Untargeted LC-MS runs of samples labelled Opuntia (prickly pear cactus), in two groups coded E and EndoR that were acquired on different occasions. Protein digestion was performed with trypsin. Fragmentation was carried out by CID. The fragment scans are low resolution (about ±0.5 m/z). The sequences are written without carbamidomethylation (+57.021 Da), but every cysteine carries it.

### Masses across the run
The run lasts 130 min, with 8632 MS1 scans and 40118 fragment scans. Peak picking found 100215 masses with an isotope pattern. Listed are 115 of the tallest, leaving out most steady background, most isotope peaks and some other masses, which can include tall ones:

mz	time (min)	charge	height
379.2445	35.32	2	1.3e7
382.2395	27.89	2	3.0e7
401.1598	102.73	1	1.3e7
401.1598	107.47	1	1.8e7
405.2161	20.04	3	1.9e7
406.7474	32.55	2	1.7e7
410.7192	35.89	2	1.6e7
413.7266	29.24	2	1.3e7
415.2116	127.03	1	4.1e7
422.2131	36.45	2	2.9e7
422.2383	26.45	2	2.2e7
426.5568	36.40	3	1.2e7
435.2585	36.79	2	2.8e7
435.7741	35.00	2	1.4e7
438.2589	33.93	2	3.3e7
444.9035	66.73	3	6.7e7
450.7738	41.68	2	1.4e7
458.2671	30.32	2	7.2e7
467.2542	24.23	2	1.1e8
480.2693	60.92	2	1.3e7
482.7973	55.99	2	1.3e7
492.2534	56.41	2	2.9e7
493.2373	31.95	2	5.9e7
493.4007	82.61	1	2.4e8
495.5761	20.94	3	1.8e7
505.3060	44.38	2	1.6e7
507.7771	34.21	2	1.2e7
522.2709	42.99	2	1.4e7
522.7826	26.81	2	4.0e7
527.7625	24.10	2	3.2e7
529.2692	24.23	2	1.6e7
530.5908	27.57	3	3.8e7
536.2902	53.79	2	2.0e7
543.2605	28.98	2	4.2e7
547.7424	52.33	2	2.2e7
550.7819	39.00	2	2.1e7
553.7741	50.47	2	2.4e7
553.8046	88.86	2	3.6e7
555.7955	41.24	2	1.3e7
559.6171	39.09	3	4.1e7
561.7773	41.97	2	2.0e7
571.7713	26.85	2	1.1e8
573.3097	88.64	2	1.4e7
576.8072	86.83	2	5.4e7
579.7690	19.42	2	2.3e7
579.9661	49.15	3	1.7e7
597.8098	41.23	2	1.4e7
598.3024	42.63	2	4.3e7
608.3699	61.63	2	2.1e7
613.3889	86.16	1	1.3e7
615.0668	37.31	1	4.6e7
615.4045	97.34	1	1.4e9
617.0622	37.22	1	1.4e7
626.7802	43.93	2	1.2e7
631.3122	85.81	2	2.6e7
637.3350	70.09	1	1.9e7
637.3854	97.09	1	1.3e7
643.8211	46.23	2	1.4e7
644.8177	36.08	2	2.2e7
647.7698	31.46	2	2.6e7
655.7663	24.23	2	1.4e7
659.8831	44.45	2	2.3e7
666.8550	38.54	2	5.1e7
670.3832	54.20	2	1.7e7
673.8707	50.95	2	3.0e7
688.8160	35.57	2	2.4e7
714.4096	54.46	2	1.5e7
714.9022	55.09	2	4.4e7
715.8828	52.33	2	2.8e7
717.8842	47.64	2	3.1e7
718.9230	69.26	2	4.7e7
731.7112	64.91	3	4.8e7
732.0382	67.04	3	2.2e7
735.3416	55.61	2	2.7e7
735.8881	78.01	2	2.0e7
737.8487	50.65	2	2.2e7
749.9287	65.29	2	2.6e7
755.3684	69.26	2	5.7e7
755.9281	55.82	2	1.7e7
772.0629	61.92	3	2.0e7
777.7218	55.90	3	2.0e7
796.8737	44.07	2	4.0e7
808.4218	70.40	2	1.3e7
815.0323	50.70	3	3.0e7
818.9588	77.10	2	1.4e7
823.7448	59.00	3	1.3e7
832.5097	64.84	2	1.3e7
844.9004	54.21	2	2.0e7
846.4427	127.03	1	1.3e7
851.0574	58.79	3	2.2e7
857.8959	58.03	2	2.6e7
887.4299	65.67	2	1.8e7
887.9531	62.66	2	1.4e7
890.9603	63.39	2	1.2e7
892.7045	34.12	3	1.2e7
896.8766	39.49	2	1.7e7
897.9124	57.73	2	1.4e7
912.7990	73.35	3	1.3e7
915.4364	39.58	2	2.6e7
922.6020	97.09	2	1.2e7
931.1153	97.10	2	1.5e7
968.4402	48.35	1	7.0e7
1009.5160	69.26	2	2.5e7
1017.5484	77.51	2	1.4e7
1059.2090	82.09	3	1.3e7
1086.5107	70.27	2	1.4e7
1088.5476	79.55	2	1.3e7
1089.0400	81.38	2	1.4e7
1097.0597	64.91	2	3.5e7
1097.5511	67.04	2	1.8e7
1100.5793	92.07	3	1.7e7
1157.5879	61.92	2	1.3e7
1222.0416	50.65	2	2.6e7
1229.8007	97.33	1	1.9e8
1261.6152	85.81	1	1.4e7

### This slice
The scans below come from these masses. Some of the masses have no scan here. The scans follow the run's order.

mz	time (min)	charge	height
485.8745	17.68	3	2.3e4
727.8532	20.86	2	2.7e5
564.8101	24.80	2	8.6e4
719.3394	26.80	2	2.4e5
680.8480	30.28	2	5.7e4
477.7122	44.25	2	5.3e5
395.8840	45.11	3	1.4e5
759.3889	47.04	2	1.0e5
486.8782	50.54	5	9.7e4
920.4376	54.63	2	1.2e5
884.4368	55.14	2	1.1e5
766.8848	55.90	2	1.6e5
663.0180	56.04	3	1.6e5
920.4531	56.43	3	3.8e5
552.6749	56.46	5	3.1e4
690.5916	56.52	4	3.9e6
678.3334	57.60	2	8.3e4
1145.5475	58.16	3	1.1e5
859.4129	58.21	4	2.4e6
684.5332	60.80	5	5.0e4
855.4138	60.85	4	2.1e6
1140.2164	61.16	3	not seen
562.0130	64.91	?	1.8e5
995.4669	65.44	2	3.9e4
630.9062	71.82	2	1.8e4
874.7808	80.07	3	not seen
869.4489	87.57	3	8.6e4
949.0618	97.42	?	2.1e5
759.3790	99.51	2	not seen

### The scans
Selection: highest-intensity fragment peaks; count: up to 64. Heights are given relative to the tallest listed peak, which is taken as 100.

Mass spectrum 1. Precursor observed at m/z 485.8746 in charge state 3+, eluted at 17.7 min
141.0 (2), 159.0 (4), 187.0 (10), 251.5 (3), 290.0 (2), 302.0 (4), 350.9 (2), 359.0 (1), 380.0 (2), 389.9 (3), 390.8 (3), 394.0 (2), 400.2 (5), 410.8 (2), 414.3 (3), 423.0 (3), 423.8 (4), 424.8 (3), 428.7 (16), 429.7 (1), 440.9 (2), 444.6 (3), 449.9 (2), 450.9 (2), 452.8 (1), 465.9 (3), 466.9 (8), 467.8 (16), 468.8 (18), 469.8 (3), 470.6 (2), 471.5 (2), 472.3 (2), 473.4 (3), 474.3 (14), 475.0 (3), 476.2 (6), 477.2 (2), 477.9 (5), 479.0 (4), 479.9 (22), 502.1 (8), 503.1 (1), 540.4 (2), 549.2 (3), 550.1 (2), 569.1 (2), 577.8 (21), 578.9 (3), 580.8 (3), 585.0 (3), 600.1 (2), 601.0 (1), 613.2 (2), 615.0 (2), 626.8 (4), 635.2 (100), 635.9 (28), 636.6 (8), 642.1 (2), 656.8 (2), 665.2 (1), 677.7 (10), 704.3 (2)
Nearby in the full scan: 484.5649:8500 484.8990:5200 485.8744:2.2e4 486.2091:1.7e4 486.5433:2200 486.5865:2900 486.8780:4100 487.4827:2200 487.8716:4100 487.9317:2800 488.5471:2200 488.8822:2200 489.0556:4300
Match: GEDGQLGHGDAEDR - likely
Identified fragments: y7++ = 400.2, y8++ = 428.7, y11++ = 577.8, y12++ = 635.2, y13+++ = 466.9, b2 = 187.0, b3 = 302.0, y4-H2O = 472.3, precursor-H2O+++ = 479.9

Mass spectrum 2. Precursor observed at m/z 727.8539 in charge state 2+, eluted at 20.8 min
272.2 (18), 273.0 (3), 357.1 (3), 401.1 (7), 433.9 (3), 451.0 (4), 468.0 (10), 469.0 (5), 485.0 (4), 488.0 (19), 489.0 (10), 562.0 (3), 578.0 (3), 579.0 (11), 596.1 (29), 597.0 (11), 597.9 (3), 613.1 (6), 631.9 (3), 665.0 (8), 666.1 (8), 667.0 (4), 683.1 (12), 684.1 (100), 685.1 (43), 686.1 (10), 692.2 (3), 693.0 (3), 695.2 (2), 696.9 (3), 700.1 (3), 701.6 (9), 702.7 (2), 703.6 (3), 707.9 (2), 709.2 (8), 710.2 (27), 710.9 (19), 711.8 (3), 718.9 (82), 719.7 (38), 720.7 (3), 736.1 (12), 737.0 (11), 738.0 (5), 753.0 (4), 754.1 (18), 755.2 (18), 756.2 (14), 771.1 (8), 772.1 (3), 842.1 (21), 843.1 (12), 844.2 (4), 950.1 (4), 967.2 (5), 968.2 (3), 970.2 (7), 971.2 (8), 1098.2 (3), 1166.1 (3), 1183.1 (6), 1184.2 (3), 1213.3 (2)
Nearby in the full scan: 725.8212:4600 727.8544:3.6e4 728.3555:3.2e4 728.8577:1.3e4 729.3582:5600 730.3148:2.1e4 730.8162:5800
Match: QNNQQSAPVSEPR - near certain
Identified fragments: y2 = 272.2, y3 = 401.1, y4 = 488.0, y6 = 684.1, y8 = 842.1, y9 = 970.2, b3 = 357.1, b4 = 485.0, b5 = 613.1, b6 = 700.1, b7 = 771.1, b9 = 967.2, b4-NH3 = 468.0, b5-NH3 = 596.1, b6-NH3 = 683.1, b7-NH3 = 754.1, b9-NH3 = 950.1, precursor-H2O++ = 718.9, b5-NH3 iso1 = 597.0, y6 iso1 = 685.1, b7 iso1 = 772.1, y8 iso1 = 843.1, b9 iso1 = 968.2

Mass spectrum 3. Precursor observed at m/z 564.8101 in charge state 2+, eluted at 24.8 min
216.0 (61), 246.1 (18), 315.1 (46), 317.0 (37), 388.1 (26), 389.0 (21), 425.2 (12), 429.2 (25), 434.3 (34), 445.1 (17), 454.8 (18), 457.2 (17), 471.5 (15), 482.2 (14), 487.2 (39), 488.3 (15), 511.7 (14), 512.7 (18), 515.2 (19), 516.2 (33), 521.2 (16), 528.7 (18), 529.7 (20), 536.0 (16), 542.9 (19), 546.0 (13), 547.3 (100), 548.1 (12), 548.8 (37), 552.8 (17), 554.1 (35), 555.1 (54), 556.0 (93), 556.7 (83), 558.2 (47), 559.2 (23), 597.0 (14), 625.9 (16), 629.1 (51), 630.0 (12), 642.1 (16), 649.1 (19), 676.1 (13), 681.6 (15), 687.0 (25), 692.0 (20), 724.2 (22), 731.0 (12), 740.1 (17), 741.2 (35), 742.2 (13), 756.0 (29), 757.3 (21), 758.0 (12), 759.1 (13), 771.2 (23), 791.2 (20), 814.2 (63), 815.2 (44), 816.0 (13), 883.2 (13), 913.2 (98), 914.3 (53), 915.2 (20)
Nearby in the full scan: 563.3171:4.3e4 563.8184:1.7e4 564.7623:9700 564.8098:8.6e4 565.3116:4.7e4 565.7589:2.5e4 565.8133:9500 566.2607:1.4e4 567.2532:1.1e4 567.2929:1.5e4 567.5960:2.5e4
Match: SQVGQAAVAAAR - near certain
Identified fragments: y2 = 246.1, y3 = 317.0, y4 = 388.1, y5 = 487.2, y6 = 558.2, y7 = 629.1, y8 = 757.3, y9 = 814.2, y10 = 913.2, y10++ = 457.2, y11++ = 521.2, b2 = 216.0, b3 = 315.1, b7 = 642.1, b8 = 741.2, b10 = 883.2, b5-H2O = 482.2, b8-NH3 = 724.2, precursor-H2O++ = 556.0, y5 iso1 = 488.3, y6 iso1 = 559.2, y7 iso1 = 630.0, b8 iso1 = 742.2, y10 iso1 = 914.3

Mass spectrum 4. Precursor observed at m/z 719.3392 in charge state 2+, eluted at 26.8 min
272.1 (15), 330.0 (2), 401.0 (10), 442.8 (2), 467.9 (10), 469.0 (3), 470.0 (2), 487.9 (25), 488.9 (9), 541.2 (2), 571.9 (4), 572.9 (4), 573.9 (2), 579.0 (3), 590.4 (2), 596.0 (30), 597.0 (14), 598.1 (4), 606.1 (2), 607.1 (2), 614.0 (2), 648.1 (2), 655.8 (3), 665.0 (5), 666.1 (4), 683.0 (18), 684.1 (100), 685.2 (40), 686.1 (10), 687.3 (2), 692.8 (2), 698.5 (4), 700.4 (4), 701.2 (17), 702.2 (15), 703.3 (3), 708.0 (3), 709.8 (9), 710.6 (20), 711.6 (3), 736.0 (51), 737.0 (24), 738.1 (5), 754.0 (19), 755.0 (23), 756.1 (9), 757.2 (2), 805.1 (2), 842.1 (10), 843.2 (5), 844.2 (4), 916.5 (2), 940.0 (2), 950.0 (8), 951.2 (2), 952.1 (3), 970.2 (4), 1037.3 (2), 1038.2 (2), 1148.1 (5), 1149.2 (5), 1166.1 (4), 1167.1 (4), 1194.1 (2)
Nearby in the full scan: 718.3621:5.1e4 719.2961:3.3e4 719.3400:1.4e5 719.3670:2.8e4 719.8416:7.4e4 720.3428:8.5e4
Compared with scan 2, this peptide measures about 17.03 Da lighter. Recurring here: that scan's y2, y3, y4, y6, y8 and y9. Shifted by that mass: scan 2's b4 to 467.9, b5 to 596.0, b6 to 683.0, b7 to 754.0, b9 to 950.0.
Match: [-17.0265]-QNNQQSAPVSEPR - near certain
Identified fragments: y2 = 272.1, y3 = 401.0, y4 = 487.9, y6 = 684.1, y7 = 755.0, y8 = 842.1, y9 = 970.2, b4 = 467.9, b5 = 596.0, b6 = 683.0, b7 = 754.0, b9 = 950.0, b10 = 1037.3, b11 = 1166.1, b5-NH3 = 579.0, b6-H2O = 665.0, b7-H2O = 736.0, b11-H2O = 1148.1, b11-NH3 = 1149.2, b4 iso1 = 469.0, y4 iso1 = 488.9, b5 iso1 = 597.0, y6 iso1 = 685.2, y7 iso1 = 756.1, y8 iso1 = 843.2, b9 iso1 = 951.2, b11 iso1 = 1167.1

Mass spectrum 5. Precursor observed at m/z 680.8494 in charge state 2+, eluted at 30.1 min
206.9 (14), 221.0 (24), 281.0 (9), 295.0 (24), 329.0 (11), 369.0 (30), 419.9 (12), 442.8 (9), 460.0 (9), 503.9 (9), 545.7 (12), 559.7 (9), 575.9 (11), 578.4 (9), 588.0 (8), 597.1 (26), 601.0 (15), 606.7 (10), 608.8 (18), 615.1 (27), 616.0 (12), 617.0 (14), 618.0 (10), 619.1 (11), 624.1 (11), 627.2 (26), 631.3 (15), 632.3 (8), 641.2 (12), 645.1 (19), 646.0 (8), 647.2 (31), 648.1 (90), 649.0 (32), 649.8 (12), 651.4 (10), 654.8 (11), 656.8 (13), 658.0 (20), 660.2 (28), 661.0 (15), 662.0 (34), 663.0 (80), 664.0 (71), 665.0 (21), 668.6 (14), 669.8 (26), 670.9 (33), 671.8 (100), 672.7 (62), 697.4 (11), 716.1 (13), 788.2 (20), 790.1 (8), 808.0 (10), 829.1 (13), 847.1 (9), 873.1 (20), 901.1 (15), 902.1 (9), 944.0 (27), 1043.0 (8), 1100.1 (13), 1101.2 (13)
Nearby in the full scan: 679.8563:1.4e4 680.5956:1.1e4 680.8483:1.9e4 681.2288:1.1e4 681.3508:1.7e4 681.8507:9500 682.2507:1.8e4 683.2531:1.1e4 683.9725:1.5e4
Match: IM[+15.9949]QALQNNLDGK - very likely
Identified fragments: y6 = 660.2, y7 = 788.2, precursor-H2O++ = 671.8, y6 iso1 = 661.0

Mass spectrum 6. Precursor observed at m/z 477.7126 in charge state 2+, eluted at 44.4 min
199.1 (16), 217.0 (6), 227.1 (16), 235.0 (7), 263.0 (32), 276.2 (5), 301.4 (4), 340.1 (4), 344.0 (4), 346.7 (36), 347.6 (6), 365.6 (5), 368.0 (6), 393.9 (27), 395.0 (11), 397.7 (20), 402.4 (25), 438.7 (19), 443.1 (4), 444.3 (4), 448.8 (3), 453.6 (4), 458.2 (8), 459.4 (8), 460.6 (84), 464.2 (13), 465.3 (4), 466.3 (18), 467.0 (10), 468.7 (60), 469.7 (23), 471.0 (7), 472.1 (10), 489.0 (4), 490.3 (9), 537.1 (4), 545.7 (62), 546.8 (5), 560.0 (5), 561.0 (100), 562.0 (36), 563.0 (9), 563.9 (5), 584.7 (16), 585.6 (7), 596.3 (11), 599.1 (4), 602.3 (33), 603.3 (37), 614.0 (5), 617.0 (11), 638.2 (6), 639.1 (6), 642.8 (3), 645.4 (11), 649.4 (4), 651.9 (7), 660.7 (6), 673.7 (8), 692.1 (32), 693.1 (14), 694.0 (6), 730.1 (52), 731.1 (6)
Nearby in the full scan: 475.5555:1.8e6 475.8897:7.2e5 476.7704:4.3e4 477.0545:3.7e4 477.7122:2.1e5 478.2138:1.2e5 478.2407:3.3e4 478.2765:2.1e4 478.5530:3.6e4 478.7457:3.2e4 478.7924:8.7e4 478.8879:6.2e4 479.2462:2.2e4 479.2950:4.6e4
Match: no reliable match

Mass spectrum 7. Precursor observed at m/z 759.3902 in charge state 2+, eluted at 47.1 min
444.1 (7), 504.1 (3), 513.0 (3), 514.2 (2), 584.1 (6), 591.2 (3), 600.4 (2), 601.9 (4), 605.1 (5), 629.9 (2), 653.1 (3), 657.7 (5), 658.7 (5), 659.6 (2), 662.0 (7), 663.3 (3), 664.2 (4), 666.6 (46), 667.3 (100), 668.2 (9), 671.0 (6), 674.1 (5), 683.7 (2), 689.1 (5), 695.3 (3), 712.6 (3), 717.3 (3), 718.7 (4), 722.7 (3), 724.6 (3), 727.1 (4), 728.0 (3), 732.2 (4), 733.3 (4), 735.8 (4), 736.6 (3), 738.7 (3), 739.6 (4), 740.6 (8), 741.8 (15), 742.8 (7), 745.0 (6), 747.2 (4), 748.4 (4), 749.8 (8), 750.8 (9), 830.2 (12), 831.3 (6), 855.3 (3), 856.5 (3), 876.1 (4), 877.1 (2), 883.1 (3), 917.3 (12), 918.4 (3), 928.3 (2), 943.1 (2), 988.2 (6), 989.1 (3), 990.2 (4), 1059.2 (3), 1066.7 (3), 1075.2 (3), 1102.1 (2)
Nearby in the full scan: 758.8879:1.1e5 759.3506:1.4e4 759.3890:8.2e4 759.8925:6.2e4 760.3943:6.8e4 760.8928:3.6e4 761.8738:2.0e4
Match: no confident match

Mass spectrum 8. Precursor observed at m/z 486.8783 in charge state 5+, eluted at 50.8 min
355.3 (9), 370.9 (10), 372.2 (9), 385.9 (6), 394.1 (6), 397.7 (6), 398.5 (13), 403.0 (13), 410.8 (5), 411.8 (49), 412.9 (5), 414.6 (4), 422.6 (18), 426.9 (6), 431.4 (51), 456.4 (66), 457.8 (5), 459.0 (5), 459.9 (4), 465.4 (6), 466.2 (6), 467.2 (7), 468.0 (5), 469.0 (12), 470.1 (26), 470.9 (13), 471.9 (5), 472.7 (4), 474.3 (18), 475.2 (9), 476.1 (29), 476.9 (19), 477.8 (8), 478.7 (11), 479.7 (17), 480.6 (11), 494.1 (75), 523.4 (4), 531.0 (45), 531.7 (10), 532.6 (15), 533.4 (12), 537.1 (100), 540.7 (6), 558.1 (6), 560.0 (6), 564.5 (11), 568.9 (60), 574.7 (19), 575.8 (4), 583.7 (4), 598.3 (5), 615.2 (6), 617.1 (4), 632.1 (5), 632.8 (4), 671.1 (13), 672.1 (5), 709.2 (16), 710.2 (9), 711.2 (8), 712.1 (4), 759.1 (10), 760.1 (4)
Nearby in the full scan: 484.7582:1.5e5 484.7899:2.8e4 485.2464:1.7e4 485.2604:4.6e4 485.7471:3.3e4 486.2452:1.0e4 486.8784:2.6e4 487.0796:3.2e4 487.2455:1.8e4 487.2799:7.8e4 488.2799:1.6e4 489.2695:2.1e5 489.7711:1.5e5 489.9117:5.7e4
Match: GTLRPLAIELTRPPGN[+0.9840]GKPQWK - toss-up
Identified fragments: y12+++ = 456.4, y13+++ = 494.1, y14+++ = 537.1, b7++ = 355.3, b8++ = 411.8

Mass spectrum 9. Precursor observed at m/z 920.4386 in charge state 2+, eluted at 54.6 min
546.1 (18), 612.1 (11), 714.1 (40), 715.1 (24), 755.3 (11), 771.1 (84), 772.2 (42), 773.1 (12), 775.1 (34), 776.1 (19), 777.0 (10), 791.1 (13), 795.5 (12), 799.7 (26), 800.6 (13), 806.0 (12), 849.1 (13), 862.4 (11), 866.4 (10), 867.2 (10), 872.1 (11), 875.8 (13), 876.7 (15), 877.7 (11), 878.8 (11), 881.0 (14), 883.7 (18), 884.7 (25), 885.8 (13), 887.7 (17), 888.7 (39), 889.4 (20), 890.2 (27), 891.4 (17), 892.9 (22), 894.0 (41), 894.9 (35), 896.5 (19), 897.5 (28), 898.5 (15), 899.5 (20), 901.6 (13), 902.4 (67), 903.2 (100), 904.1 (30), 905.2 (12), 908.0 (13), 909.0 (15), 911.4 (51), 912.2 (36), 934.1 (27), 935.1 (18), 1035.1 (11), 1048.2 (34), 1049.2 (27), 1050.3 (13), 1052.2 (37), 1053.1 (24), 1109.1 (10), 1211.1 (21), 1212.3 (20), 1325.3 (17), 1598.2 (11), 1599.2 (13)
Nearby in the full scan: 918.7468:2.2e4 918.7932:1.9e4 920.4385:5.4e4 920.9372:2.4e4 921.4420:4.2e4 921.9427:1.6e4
Match: QISWNYNYGPAGNDIK - near certain
Identified fragments: y5 = 546.1, y7 = 714.1, y8 = 771.1, y9 = 934.1, y10 = 1048.2, y11 = 1211.1, y12 = 1325.3, y14 = 1598.2, y14++ = 799.7, b5-NH3 = 612.1, b6-NH3 = 775.1, b8-NH3 = 1052.2, precursor-H2O++ = 911.4, y7 iso1 = 715.1, y8 iso1 = 772.2, b6-NH3 iso1 = 776.1, y9 iso1 = 935.1, y10 iso1 = 1049.2, b8-NH3 iso1 = 1053.1, y14 iso1 = 1599.2

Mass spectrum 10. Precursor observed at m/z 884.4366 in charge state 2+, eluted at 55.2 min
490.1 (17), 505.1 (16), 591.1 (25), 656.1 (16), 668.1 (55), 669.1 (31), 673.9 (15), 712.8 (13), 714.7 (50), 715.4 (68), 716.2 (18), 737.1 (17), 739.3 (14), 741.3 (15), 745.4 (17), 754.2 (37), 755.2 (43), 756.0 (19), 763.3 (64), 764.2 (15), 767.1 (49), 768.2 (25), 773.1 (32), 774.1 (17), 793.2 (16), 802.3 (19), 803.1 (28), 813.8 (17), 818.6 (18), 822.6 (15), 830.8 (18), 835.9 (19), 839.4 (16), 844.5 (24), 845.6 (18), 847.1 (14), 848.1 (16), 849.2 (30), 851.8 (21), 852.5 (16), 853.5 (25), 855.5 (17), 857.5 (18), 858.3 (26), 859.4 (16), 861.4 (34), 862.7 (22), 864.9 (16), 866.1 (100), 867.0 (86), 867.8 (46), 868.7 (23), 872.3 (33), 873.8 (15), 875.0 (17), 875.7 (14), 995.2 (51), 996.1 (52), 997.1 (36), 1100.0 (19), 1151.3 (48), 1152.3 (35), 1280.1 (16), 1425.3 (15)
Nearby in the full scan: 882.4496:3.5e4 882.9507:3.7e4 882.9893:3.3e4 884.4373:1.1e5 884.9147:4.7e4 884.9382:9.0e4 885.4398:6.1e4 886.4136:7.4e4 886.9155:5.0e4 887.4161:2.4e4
Match: EITSGEGVEVVYDSVGK - near certain
Identified fragments: y5 = 505.1, y6 = 668.1, y7 = 767.1, y8 = 866.1, y9 = 995.2, y11 = 1151.3, y14++ = 712.8, y15++ = 763.3, b8 = 773.1, b7-H2O = 656.1, y6 iso1 = 669.1, y7 iso1 = 768.2, b8 iso1 = 774.1, y11 iso1 = 1152.3

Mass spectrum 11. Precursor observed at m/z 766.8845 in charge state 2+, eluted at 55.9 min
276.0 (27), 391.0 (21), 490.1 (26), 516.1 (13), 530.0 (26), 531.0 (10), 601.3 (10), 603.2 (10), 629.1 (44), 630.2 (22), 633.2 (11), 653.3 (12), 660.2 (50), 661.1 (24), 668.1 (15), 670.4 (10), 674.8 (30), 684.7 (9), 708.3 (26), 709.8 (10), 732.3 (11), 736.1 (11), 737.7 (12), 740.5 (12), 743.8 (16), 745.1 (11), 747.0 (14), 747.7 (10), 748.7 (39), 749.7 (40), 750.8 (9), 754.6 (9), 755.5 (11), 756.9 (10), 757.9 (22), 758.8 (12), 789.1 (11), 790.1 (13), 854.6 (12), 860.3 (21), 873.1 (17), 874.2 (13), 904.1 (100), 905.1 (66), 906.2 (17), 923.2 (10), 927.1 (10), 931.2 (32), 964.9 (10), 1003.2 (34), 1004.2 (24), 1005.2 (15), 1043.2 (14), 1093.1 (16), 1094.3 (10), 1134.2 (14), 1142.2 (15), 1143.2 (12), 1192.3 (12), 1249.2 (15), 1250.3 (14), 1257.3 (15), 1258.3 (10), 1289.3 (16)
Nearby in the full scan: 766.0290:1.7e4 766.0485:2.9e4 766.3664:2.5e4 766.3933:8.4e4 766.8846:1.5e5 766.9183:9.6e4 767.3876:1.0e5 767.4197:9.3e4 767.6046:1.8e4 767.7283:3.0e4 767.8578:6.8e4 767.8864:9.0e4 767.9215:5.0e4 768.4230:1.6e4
Match: IAVDMVN[+0.9840]EGIVDTR - very likely
Identified fragments: y2 = 276.0, y3 = 391.0, y4 = 490.1, y5 = 603.2, y6 = 660.2, y7 = 789.1, y8 = 904.1, y9 = 1003.2, y10 = 1134.2, y11 = 1249.2, y12++ = 674.8, b5 = 530.0, b6 = 629.1, b8 = 873.1, b10 = 1043.2, b11 = 1142.2, b12 = 1257.3, precursor-H2O++ = 757.9, b5 iso1 = 531.0, b6 iso1 = 630.2, y6 iso1 = 661.1, y8 iso1 = 905.1, y9 iso1 = 1004.2, b11 iso1 = 1143.2, y11 iso1 = 1250.3, b12 iso1 = 1258.3

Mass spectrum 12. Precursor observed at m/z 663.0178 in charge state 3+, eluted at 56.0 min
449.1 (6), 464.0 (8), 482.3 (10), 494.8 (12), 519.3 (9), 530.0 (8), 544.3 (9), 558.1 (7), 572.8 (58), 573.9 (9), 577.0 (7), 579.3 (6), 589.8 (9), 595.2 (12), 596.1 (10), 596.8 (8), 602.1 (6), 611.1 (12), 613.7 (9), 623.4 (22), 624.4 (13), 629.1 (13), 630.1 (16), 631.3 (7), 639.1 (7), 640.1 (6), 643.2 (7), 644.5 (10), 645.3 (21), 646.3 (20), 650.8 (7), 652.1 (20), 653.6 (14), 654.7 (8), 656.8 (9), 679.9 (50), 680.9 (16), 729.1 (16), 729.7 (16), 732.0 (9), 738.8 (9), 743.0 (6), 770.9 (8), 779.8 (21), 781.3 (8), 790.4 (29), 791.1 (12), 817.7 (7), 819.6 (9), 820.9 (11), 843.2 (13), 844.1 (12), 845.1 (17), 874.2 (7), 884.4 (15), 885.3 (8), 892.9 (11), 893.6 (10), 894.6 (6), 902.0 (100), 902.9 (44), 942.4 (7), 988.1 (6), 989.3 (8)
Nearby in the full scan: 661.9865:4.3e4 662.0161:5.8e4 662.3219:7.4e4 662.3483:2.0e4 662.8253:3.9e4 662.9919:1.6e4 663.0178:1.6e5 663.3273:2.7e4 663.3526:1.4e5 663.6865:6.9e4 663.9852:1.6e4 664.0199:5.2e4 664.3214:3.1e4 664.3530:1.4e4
Match: ALDETVITGVPTTIEYHK - near certain
Identified fragments: y6 = 790.4, y9++ = 544.3, y10++ = 572.8, y11++ = 623.4, y12++ = 679.9, y14++ = 779.8, y16++ = 902.0, b5 = 530.0, b6 = 629.1, y4-H2O = 558.1, b15++ or y14-H2O++ = 770.9

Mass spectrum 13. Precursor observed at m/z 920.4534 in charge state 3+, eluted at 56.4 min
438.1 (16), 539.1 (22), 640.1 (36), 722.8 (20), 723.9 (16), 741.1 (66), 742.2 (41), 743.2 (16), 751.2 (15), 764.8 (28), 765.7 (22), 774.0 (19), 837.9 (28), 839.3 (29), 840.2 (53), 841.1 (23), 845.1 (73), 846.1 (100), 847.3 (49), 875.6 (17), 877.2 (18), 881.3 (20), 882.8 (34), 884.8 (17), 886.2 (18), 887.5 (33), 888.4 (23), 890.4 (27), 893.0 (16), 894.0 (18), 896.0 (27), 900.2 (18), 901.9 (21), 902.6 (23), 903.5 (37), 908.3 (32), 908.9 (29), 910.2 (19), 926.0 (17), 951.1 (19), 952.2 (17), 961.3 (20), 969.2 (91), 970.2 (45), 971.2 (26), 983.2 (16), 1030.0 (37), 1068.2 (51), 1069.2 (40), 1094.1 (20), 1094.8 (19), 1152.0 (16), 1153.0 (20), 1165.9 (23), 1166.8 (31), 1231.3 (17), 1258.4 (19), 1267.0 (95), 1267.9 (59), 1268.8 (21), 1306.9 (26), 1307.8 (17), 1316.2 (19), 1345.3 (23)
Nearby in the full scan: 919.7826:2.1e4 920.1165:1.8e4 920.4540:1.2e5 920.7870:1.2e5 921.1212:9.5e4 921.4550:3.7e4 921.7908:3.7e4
Match: LISDGSGAHAGWYVNYVEVTTTGPHK - near certain
Identified fragments: y4 = 438.1, y5 = 539.1, y6 = 640.1, y7 = 741.1, y8 = 840.2, y9 = 969.2, y10 = 1068.2, y11 = 1231.3, y12 = 1345.3, y13++ = 722.8, y16++ = 926.0, y17++ = 961.3, y18++ = 1030.0, y20++ = 1094.1, y22++ = 1165.9, y24++ = 1267.0, y24+++ = 845.1, y25+++ = 882.8, b15++ = 764.8, b16++ = 846.1, b17++ = 896.0, b25++ = 1306.9, y7 iso1 = 742.2, y8 iso1 = 841.1, y9 iso1 = 970.2, y10 iso1 = 1069.2

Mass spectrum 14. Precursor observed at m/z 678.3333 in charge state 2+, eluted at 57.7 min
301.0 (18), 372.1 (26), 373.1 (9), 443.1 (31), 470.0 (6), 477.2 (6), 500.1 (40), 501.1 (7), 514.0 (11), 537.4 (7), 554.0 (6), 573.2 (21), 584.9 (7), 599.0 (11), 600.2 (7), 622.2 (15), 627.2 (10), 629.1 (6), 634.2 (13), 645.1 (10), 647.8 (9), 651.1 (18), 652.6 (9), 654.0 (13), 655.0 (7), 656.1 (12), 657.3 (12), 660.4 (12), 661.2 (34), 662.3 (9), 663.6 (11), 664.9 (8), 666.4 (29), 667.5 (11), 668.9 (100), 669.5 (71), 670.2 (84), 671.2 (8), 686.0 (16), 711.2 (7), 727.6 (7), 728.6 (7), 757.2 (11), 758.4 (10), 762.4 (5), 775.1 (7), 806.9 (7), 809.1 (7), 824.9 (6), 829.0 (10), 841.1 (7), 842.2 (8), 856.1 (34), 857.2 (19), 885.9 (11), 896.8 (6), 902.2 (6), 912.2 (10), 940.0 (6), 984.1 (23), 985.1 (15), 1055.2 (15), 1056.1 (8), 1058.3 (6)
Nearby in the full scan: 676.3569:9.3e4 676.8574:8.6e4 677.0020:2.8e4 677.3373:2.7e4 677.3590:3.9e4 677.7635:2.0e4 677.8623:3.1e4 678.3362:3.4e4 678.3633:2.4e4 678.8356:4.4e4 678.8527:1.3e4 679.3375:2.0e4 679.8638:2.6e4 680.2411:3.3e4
Match: LQDIEAWQAPNA - near certain
Identified fragments: y3 = 301.0, y4 = 372.1, y5 = 500.1, y6 = 686.0, y7 = 757.2, y8 = 885.9, b4 = 470.0, b5 = 599.0, b6 = 670.2, b7 = 856.1, b8 = 984.1, b9 = 1055.2, precursor-H2O++ = 668.9, y4 iso1 = 373.1, y5 iso1 = 501.1, b6 iso1 = 671.2, b7 iso1 = 857.2, b8 iso1 = 985.1, b9 iso1 = 1056.1

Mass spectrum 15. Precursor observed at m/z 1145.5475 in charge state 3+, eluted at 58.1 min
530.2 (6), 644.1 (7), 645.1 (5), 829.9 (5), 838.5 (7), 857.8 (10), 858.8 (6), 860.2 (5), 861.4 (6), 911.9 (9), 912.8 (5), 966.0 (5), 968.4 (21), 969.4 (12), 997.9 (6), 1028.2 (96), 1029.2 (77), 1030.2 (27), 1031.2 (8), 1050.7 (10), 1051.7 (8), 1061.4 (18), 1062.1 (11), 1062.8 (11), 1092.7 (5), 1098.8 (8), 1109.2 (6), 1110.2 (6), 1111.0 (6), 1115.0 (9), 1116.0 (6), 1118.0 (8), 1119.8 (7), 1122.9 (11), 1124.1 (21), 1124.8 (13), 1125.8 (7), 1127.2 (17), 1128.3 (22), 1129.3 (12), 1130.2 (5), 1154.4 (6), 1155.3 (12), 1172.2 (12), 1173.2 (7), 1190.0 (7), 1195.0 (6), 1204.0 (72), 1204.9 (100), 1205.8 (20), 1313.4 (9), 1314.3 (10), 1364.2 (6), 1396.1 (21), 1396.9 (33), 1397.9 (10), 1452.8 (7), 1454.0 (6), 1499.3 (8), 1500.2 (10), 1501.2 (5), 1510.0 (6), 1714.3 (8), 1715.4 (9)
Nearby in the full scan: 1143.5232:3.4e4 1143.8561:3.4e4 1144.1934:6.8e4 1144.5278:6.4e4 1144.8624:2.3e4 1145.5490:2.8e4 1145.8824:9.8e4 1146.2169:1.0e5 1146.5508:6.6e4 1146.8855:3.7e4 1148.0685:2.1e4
Match: WVTEQPPKPSCHEVM[+15.9949]IGEWVPTNADINAGR - very likely
Identified fragments: y5 = 530.2, y10 = 1028.2, y11 = 1127.2, y12 = 1313.4, y14 = 1499.3, y19++ = 1062.8, y25++ = 1396.1, y28+++ = 1050.7, b5 = 644.1, b15++ = 911.9, b16++ = 968.4, b18++ = 1061.4, b19++ = 1154.4, b20++ = 1204.0, b25++ = 1452.8, b20-H2O++ = 1195.0, y10 iso1 = 1029.2

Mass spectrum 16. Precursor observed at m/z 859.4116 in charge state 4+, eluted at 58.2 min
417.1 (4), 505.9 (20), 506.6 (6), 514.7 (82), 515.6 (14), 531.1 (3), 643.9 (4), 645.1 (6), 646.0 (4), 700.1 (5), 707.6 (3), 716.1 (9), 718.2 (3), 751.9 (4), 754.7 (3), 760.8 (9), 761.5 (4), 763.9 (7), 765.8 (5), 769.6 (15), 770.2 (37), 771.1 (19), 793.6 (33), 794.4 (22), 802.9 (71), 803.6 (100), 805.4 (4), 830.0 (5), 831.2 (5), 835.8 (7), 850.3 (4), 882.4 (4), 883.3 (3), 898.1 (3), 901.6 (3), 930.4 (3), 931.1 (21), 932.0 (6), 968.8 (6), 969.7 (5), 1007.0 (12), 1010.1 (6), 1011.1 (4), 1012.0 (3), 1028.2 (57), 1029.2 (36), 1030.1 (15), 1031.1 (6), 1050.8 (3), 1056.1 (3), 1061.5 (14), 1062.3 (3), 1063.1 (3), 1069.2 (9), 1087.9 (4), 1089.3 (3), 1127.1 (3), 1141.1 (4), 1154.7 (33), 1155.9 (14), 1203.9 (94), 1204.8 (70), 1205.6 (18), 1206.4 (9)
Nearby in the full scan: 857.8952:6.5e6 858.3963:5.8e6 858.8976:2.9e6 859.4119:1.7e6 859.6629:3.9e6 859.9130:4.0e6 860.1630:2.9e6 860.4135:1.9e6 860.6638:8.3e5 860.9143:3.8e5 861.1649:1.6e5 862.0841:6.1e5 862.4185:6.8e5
The same neutral mass as scan 15, in a different charge state and at about the same time. Shared peaks include scan 15's b5, b18++, b19++, b20++ and y10.
Match: WVTEQPPKPSCHEVM[+15.9949]IGEWVPTNADINAGR - very likely
Identified fragments: y4 = 417.1, y6 = 645.1, y7 = 716.1, y8 = 830.0, y10 = 1028.2, y10++ = 514.7, b5 = 643.9, b18++ = 1061.5, b19++ = 1154.7, b19+++ = 770.2, b20++ = 1203.9, b20+++ = 802.9, b26+++ = 1007.0, y9 or y25+++ = 931.1, y10 iso1 = 1029.2

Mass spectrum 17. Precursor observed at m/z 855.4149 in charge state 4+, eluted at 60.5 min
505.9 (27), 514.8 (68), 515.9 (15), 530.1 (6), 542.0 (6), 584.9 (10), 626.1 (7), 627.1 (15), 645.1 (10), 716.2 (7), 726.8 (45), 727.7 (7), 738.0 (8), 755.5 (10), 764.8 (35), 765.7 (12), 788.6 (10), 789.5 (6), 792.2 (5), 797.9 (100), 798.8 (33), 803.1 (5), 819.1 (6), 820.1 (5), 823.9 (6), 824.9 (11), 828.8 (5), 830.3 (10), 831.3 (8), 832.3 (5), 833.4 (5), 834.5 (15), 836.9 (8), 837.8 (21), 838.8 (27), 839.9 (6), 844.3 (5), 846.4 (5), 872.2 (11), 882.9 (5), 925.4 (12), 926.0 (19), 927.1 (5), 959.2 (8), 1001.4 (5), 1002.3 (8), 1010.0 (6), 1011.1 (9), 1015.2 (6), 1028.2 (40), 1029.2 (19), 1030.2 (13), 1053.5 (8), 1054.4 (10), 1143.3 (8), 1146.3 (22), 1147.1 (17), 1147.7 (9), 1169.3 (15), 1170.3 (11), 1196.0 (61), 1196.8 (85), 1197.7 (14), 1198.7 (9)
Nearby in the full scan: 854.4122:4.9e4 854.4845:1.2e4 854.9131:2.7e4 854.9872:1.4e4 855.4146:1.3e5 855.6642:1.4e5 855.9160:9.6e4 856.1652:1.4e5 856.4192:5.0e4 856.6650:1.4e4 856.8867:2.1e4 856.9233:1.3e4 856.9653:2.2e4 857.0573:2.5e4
Against scan 16, the neutral mass is about 15.99 Da lighter. The peaks in common include that scan's y6, y7, y8, y10 and y10++. Moved by the same mass, divided by the ion's charge: scan 16's b18++ to 1053.5, b19++ to 1146.3, b19+++ to 764.8, b20++ to 1196.0.
Match: WVTEQPPKPSCHEVMIGEWVPTNADINAGR - very likely
Identified fragments: y5 = 530.1, y6 = 645.1, y7 = 716.2, y8 = 830.3, y10 = 1028.2, y10++ = 514.8, y16++ = 872.2, b13++ = 788.6, b18++ = 1053.5, b19++ = 1146.3, b19+++ = 764.8, b20++ = 1196.0, b5-H2O = 626.1, y6-H2O or b5-NH3 = 627.1, b20+++ or y15-H2O++ = 797.9, y10 iso1 = 1029.2

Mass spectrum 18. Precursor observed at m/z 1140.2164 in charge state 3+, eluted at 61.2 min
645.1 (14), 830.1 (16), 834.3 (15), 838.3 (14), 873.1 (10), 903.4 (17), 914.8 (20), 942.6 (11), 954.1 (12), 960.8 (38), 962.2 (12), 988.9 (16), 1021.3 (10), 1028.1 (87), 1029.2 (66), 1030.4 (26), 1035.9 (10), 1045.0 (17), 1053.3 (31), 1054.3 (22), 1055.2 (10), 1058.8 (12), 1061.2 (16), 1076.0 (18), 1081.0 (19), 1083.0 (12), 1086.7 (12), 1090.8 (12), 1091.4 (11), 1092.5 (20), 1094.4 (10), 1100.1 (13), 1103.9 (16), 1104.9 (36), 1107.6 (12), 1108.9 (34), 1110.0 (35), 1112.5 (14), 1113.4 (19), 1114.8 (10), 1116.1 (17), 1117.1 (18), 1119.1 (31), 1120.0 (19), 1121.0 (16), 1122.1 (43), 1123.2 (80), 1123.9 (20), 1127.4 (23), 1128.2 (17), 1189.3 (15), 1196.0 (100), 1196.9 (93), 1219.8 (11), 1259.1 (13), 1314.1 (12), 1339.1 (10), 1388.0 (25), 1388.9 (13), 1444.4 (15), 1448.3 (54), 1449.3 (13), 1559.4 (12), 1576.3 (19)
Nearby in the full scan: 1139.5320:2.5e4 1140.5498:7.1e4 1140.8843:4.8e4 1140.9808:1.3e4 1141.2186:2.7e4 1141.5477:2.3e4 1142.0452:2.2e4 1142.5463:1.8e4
Same neutral mass as scan 17, in a different charge state. Shared peaks include scan 17's b18++, b20++, y6, y8 and y10.
Match: WVTEQPPKPSCHEVMIGEWVPTNADINAGR - likely
Identified fragments: y6 = 645.1, y8 = 830.1, y10 = 1028.1, y11 = 1127.4, b13 = 1576.3, b16++ = 960.8, b17++ = 988.9, b18++ = 1053.3, b20++ = 1196.0, b13-NH3 = 1559.4, b14++ or b7 = 838.3, y25++ or b24++ = 1388.0, y10 iso1 = 1029.2, y11 iso1 = 1128.2

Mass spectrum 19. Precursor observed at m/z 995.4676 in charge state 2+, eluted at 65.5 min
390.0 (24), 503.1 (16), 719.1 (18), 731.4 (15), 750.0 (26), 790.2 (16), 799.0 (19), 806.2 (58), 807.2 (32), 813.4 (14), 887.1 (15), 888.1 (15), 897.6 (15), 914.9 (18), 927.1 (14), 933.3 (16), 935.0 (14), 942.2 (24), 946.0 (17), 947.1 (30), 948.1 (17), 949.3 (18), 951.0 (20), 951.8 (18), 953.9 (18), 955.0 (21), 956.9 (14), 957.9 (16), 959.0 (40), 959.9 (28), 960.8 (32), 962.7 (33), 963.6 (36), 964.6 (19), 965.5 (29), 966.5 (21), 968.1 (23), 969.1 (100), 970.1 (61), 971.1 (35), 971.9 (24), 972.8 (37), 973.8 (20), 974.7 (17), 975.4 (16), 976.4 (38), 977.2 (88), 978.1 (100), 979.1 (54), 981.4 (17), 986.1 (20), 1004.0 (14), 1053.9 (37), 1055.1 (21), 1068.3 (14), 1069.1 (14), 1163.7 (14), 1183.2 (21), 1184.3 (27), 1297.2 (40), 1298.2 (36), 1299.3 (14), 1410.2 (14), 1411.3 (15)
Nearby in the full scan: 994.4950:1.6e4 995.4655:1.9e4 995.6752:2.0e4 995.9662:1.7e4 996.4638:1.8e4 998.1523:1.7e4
Match: YTEWLNDVYSSEISQR - near certain
Identified fragments: y3 = 390.0, y4 = 503.1, y6 = 719.1, y7 = 806.2, y8 = 969.1, y9 = 1068.3, y10 = 1183.2, b9 = 1184.3, b6-NH3 = 790.2, precursor-H2O++ = 986.1, y8 iso1 = 970.1

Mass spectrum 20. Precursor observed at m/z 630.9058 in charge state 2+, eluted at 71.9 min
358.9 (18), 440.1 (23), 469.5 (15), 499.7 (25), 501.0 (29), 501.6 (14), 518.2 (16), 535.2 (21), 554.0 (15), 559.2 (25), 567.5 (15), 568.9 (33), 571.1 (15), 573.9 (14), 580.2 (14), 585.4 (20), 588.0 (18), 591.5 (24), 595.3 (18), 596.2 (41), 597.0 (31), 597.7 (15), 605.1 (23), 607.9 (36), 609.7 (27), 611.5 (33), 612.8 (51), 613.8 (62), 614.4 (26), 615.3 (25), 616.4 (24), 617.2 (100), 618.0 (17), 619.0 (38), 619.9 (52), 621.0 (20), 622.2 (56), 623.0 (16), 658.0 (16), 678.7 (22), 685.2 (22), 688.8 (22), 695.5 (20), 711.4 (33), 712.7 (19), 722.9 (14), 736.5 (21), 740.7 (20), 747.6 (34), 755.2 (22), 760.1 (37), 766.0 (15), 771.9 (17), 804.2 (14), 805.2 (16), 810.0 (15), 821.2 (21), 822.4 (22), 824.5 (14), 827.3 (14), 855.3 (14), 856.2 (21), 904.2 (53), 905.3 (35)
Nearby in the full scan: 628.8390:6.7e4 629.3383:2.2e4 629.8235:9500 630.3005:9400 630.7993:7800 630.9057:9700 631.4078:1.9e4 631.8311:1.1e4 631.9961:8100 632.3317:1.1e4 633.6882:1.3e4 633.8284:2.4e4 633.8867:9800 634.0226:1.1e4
Match: unassigned

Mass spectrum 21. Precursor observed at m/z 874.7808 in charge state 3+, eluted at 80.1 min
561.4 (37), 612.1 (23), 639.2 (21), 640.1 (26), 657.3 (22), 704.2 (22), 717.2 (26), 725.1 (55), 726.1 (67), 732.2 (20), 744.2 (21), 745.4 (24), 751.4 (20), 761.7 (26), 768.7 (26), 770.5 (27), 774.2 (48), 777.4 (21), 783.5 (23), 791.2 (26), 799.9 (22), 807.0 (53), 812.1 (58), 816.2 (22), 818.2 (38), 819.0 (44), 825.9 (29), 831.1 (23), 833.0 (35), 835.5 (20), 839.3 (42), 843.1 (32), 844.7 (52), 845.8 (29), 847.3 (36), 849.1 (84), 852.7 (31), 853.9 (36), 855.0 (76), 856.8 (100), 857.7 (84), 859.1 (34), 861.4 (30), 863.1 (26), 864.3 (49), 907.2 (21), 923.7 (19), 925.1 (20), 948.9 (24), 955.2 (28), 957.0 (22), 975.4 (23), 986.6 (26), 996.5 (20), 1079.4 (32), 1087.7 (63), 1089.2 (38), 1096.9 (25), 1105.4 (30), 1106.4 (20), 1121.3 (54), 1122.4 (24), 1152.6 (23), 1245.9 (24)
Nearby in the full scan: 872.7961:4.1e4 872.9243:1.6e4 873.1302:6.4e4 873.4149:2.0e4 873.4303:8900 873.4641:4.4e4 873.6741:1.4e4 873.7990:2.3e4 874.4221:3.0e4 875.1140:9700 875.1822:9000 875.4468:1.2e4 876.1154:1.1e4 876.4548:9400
Match: DAINPTLM[+15.9949]QTLEGTPVLVHAGPFAN - likely
Identified fragments: y8 = 812.1, y9 = 925.1, y11 = 1121.3, y13++ = 640.1, b6 = 612.1, b7 = 725.1, b14++ = 751.4, b15++ = 799.9, b16++ = 849.1, b18++ = 955.2, b21++ = 1087.7, y9-H2O = 907.2, y11 iso1 = 1122.4

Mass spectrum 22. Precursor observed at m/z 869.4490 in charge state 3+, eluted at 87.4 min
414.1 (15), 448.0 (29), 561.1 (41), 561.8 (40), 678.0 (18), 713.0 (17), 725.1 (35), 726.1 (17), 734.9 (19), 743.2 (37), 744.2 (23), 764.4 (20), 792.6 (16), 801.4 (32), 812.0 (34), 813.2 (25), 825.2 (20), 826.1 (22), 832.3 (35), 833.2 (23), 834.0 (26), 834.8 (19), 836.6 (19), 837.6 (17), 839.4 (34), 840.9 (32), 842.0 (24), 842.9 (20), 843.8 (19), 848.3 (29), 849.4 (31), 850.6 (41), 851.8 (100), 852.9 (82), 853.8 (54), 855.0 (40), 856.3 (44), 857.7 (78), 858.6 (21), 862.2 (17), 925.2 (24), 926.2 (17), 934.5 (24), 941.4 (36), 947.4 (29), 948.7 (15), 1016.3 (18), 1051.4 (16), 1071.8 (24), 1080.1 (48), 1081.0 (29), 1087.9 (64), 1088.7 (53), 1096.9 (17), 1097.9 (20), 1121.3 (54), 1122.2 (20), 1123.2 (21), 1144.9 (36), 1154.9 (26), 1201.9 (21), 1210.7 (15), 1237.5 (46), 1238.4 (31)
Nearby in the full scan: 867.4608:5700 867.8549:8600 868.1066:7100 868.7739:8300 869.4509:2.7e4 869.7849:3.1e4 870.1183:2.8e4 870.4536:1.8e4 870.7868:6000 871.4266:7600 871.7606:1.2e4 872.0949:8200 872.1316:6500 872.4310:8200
Match: DAINPTLMQTLEGTPVLVHAGPFAN - near certain
Identified fragments: y4 = 448.0, y7 = 713.0, y9 = 925.2, y11 = 1121.3, y18++ = 941.4, y21++ = 1096.9, y23++ = 1210.7, b4 = 414.1, b7 = 725.1, b8 = 856.3, b14++ = 743.2, b18++ = 947.4, b20++ = 1051.4, b21++ = 1080.1, b24++ = 1237.5, b16-H2O++ = 832.3, y8 or y16++ = 812.0, b7 iso1 = 726.1, y9 iso1 = 926.2, y11 iso1 = 1122.2

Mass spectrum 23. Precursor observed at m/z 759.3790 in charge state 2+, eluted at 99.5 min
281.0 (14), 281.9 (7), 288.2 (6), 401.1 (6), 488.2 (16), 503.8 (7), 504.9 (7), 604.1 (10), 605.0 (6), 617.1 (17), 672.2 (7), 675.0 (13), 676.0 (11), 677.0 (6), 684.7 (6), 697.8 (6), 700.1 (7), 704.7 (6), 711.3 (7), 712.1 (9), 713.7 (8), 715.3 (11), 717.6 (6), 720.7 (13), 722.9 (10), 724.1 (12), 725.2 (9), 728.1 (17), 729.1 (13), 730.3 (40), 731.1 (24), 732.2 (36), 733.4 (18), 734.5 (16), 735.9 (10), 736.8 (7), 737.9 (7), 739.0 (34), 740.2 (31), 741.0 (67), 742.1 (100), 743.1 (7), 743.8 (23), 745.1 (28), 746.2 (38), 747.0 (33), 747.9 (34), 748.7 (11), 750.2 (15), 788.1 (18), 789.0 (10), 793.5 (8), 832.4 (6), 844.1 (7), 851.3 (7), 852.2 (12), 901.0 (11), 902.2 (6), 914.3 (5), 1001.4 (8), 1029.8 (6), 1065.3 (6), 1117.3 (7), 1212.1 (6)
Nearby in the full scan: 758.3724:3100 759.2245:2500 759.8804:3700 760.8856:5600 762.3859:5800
Match: [+42.0106]-MDEDAAIIESILR - very likely
Identified fragments: y3 = 401.1, y4 = 488.2, y5 = 617.1, y6 = 730.3, y8 = 914.3, b5 = 604.1, b6 = 675.0, b7 = 788.1, b10 = 1117.3, a4 = 504.9, precursor-H2O++ = 750.2, y6 iso1 = 731.1, b7 iso1 = 789.0

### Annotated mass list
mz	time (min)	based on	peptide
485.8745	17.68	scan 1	GEDGQLGHGDAEDR (uncertain)
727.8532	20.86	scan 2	QNNQQSAPVSEPR
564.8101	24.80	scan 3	SQVGQAAVAAAR
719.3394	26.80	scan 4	[-17.0265]-QNNQQSAPVSEPR
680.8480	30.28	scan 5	IM[+15.9949]QALQNNLDGK
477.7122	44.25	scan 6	no label
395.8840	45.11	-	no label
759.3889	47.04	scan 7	no label
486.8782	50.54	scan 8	GTLRPLAIELTRPPGN[+0.9840]GKPQWK (uncertain)
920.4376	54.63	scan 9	QISWNYNYGPAGNDIK
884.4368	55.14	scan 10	EITSGEGVEVVYDSVGK
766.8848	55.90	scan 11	IAVDMVN[+0.9840]EGIVDTR
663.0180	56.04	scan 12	ALDETVITGVPTTIEYHK
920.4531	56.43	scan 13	LISDGSGAHAGWYVNYVEVTTTGPHK
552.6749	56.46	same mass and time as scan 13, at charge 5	LISDGSGAHAGWYVNYVEVTTTGPHK
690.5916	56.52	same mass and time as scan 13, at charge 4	LISDGSGAHAGWYVNYVEVTTTGPHK
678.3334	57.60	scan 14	LQDIEAWQAPNA
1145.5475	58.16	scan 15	WVTEQPPKPSCHEVM[+15.9949]IGEWVPTNADINAGR
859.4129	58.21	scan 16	WVTEQPPKPSCHEVM[+15.9949]IGEWVPTNADINAGR
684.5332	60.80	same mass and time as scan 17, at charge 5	WVTEQPPKPSCHEVMIGEWVPTNADINAGR
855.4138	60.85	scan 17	WVTEQPPKPSCHEVMIGEWVPTNADINAGR
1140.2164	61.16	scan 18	WVTEQPPKPSCHEVMIGEWVPTNADINAGR (uncertain)
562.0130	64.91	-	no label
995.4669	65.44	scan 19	YTEWLNDVYSSEISQR
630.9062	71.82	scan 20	no label
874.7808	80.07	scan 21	DAINPTLM[+15.9949]QTLEGTPVLVHAGPFAN (uncertain)
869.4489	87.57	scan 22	DAINPTLMQTLEGTPVLVHAGPFAN
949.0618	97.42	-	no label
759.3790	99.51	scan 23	[+42.0106]-MDEDAAIIESILR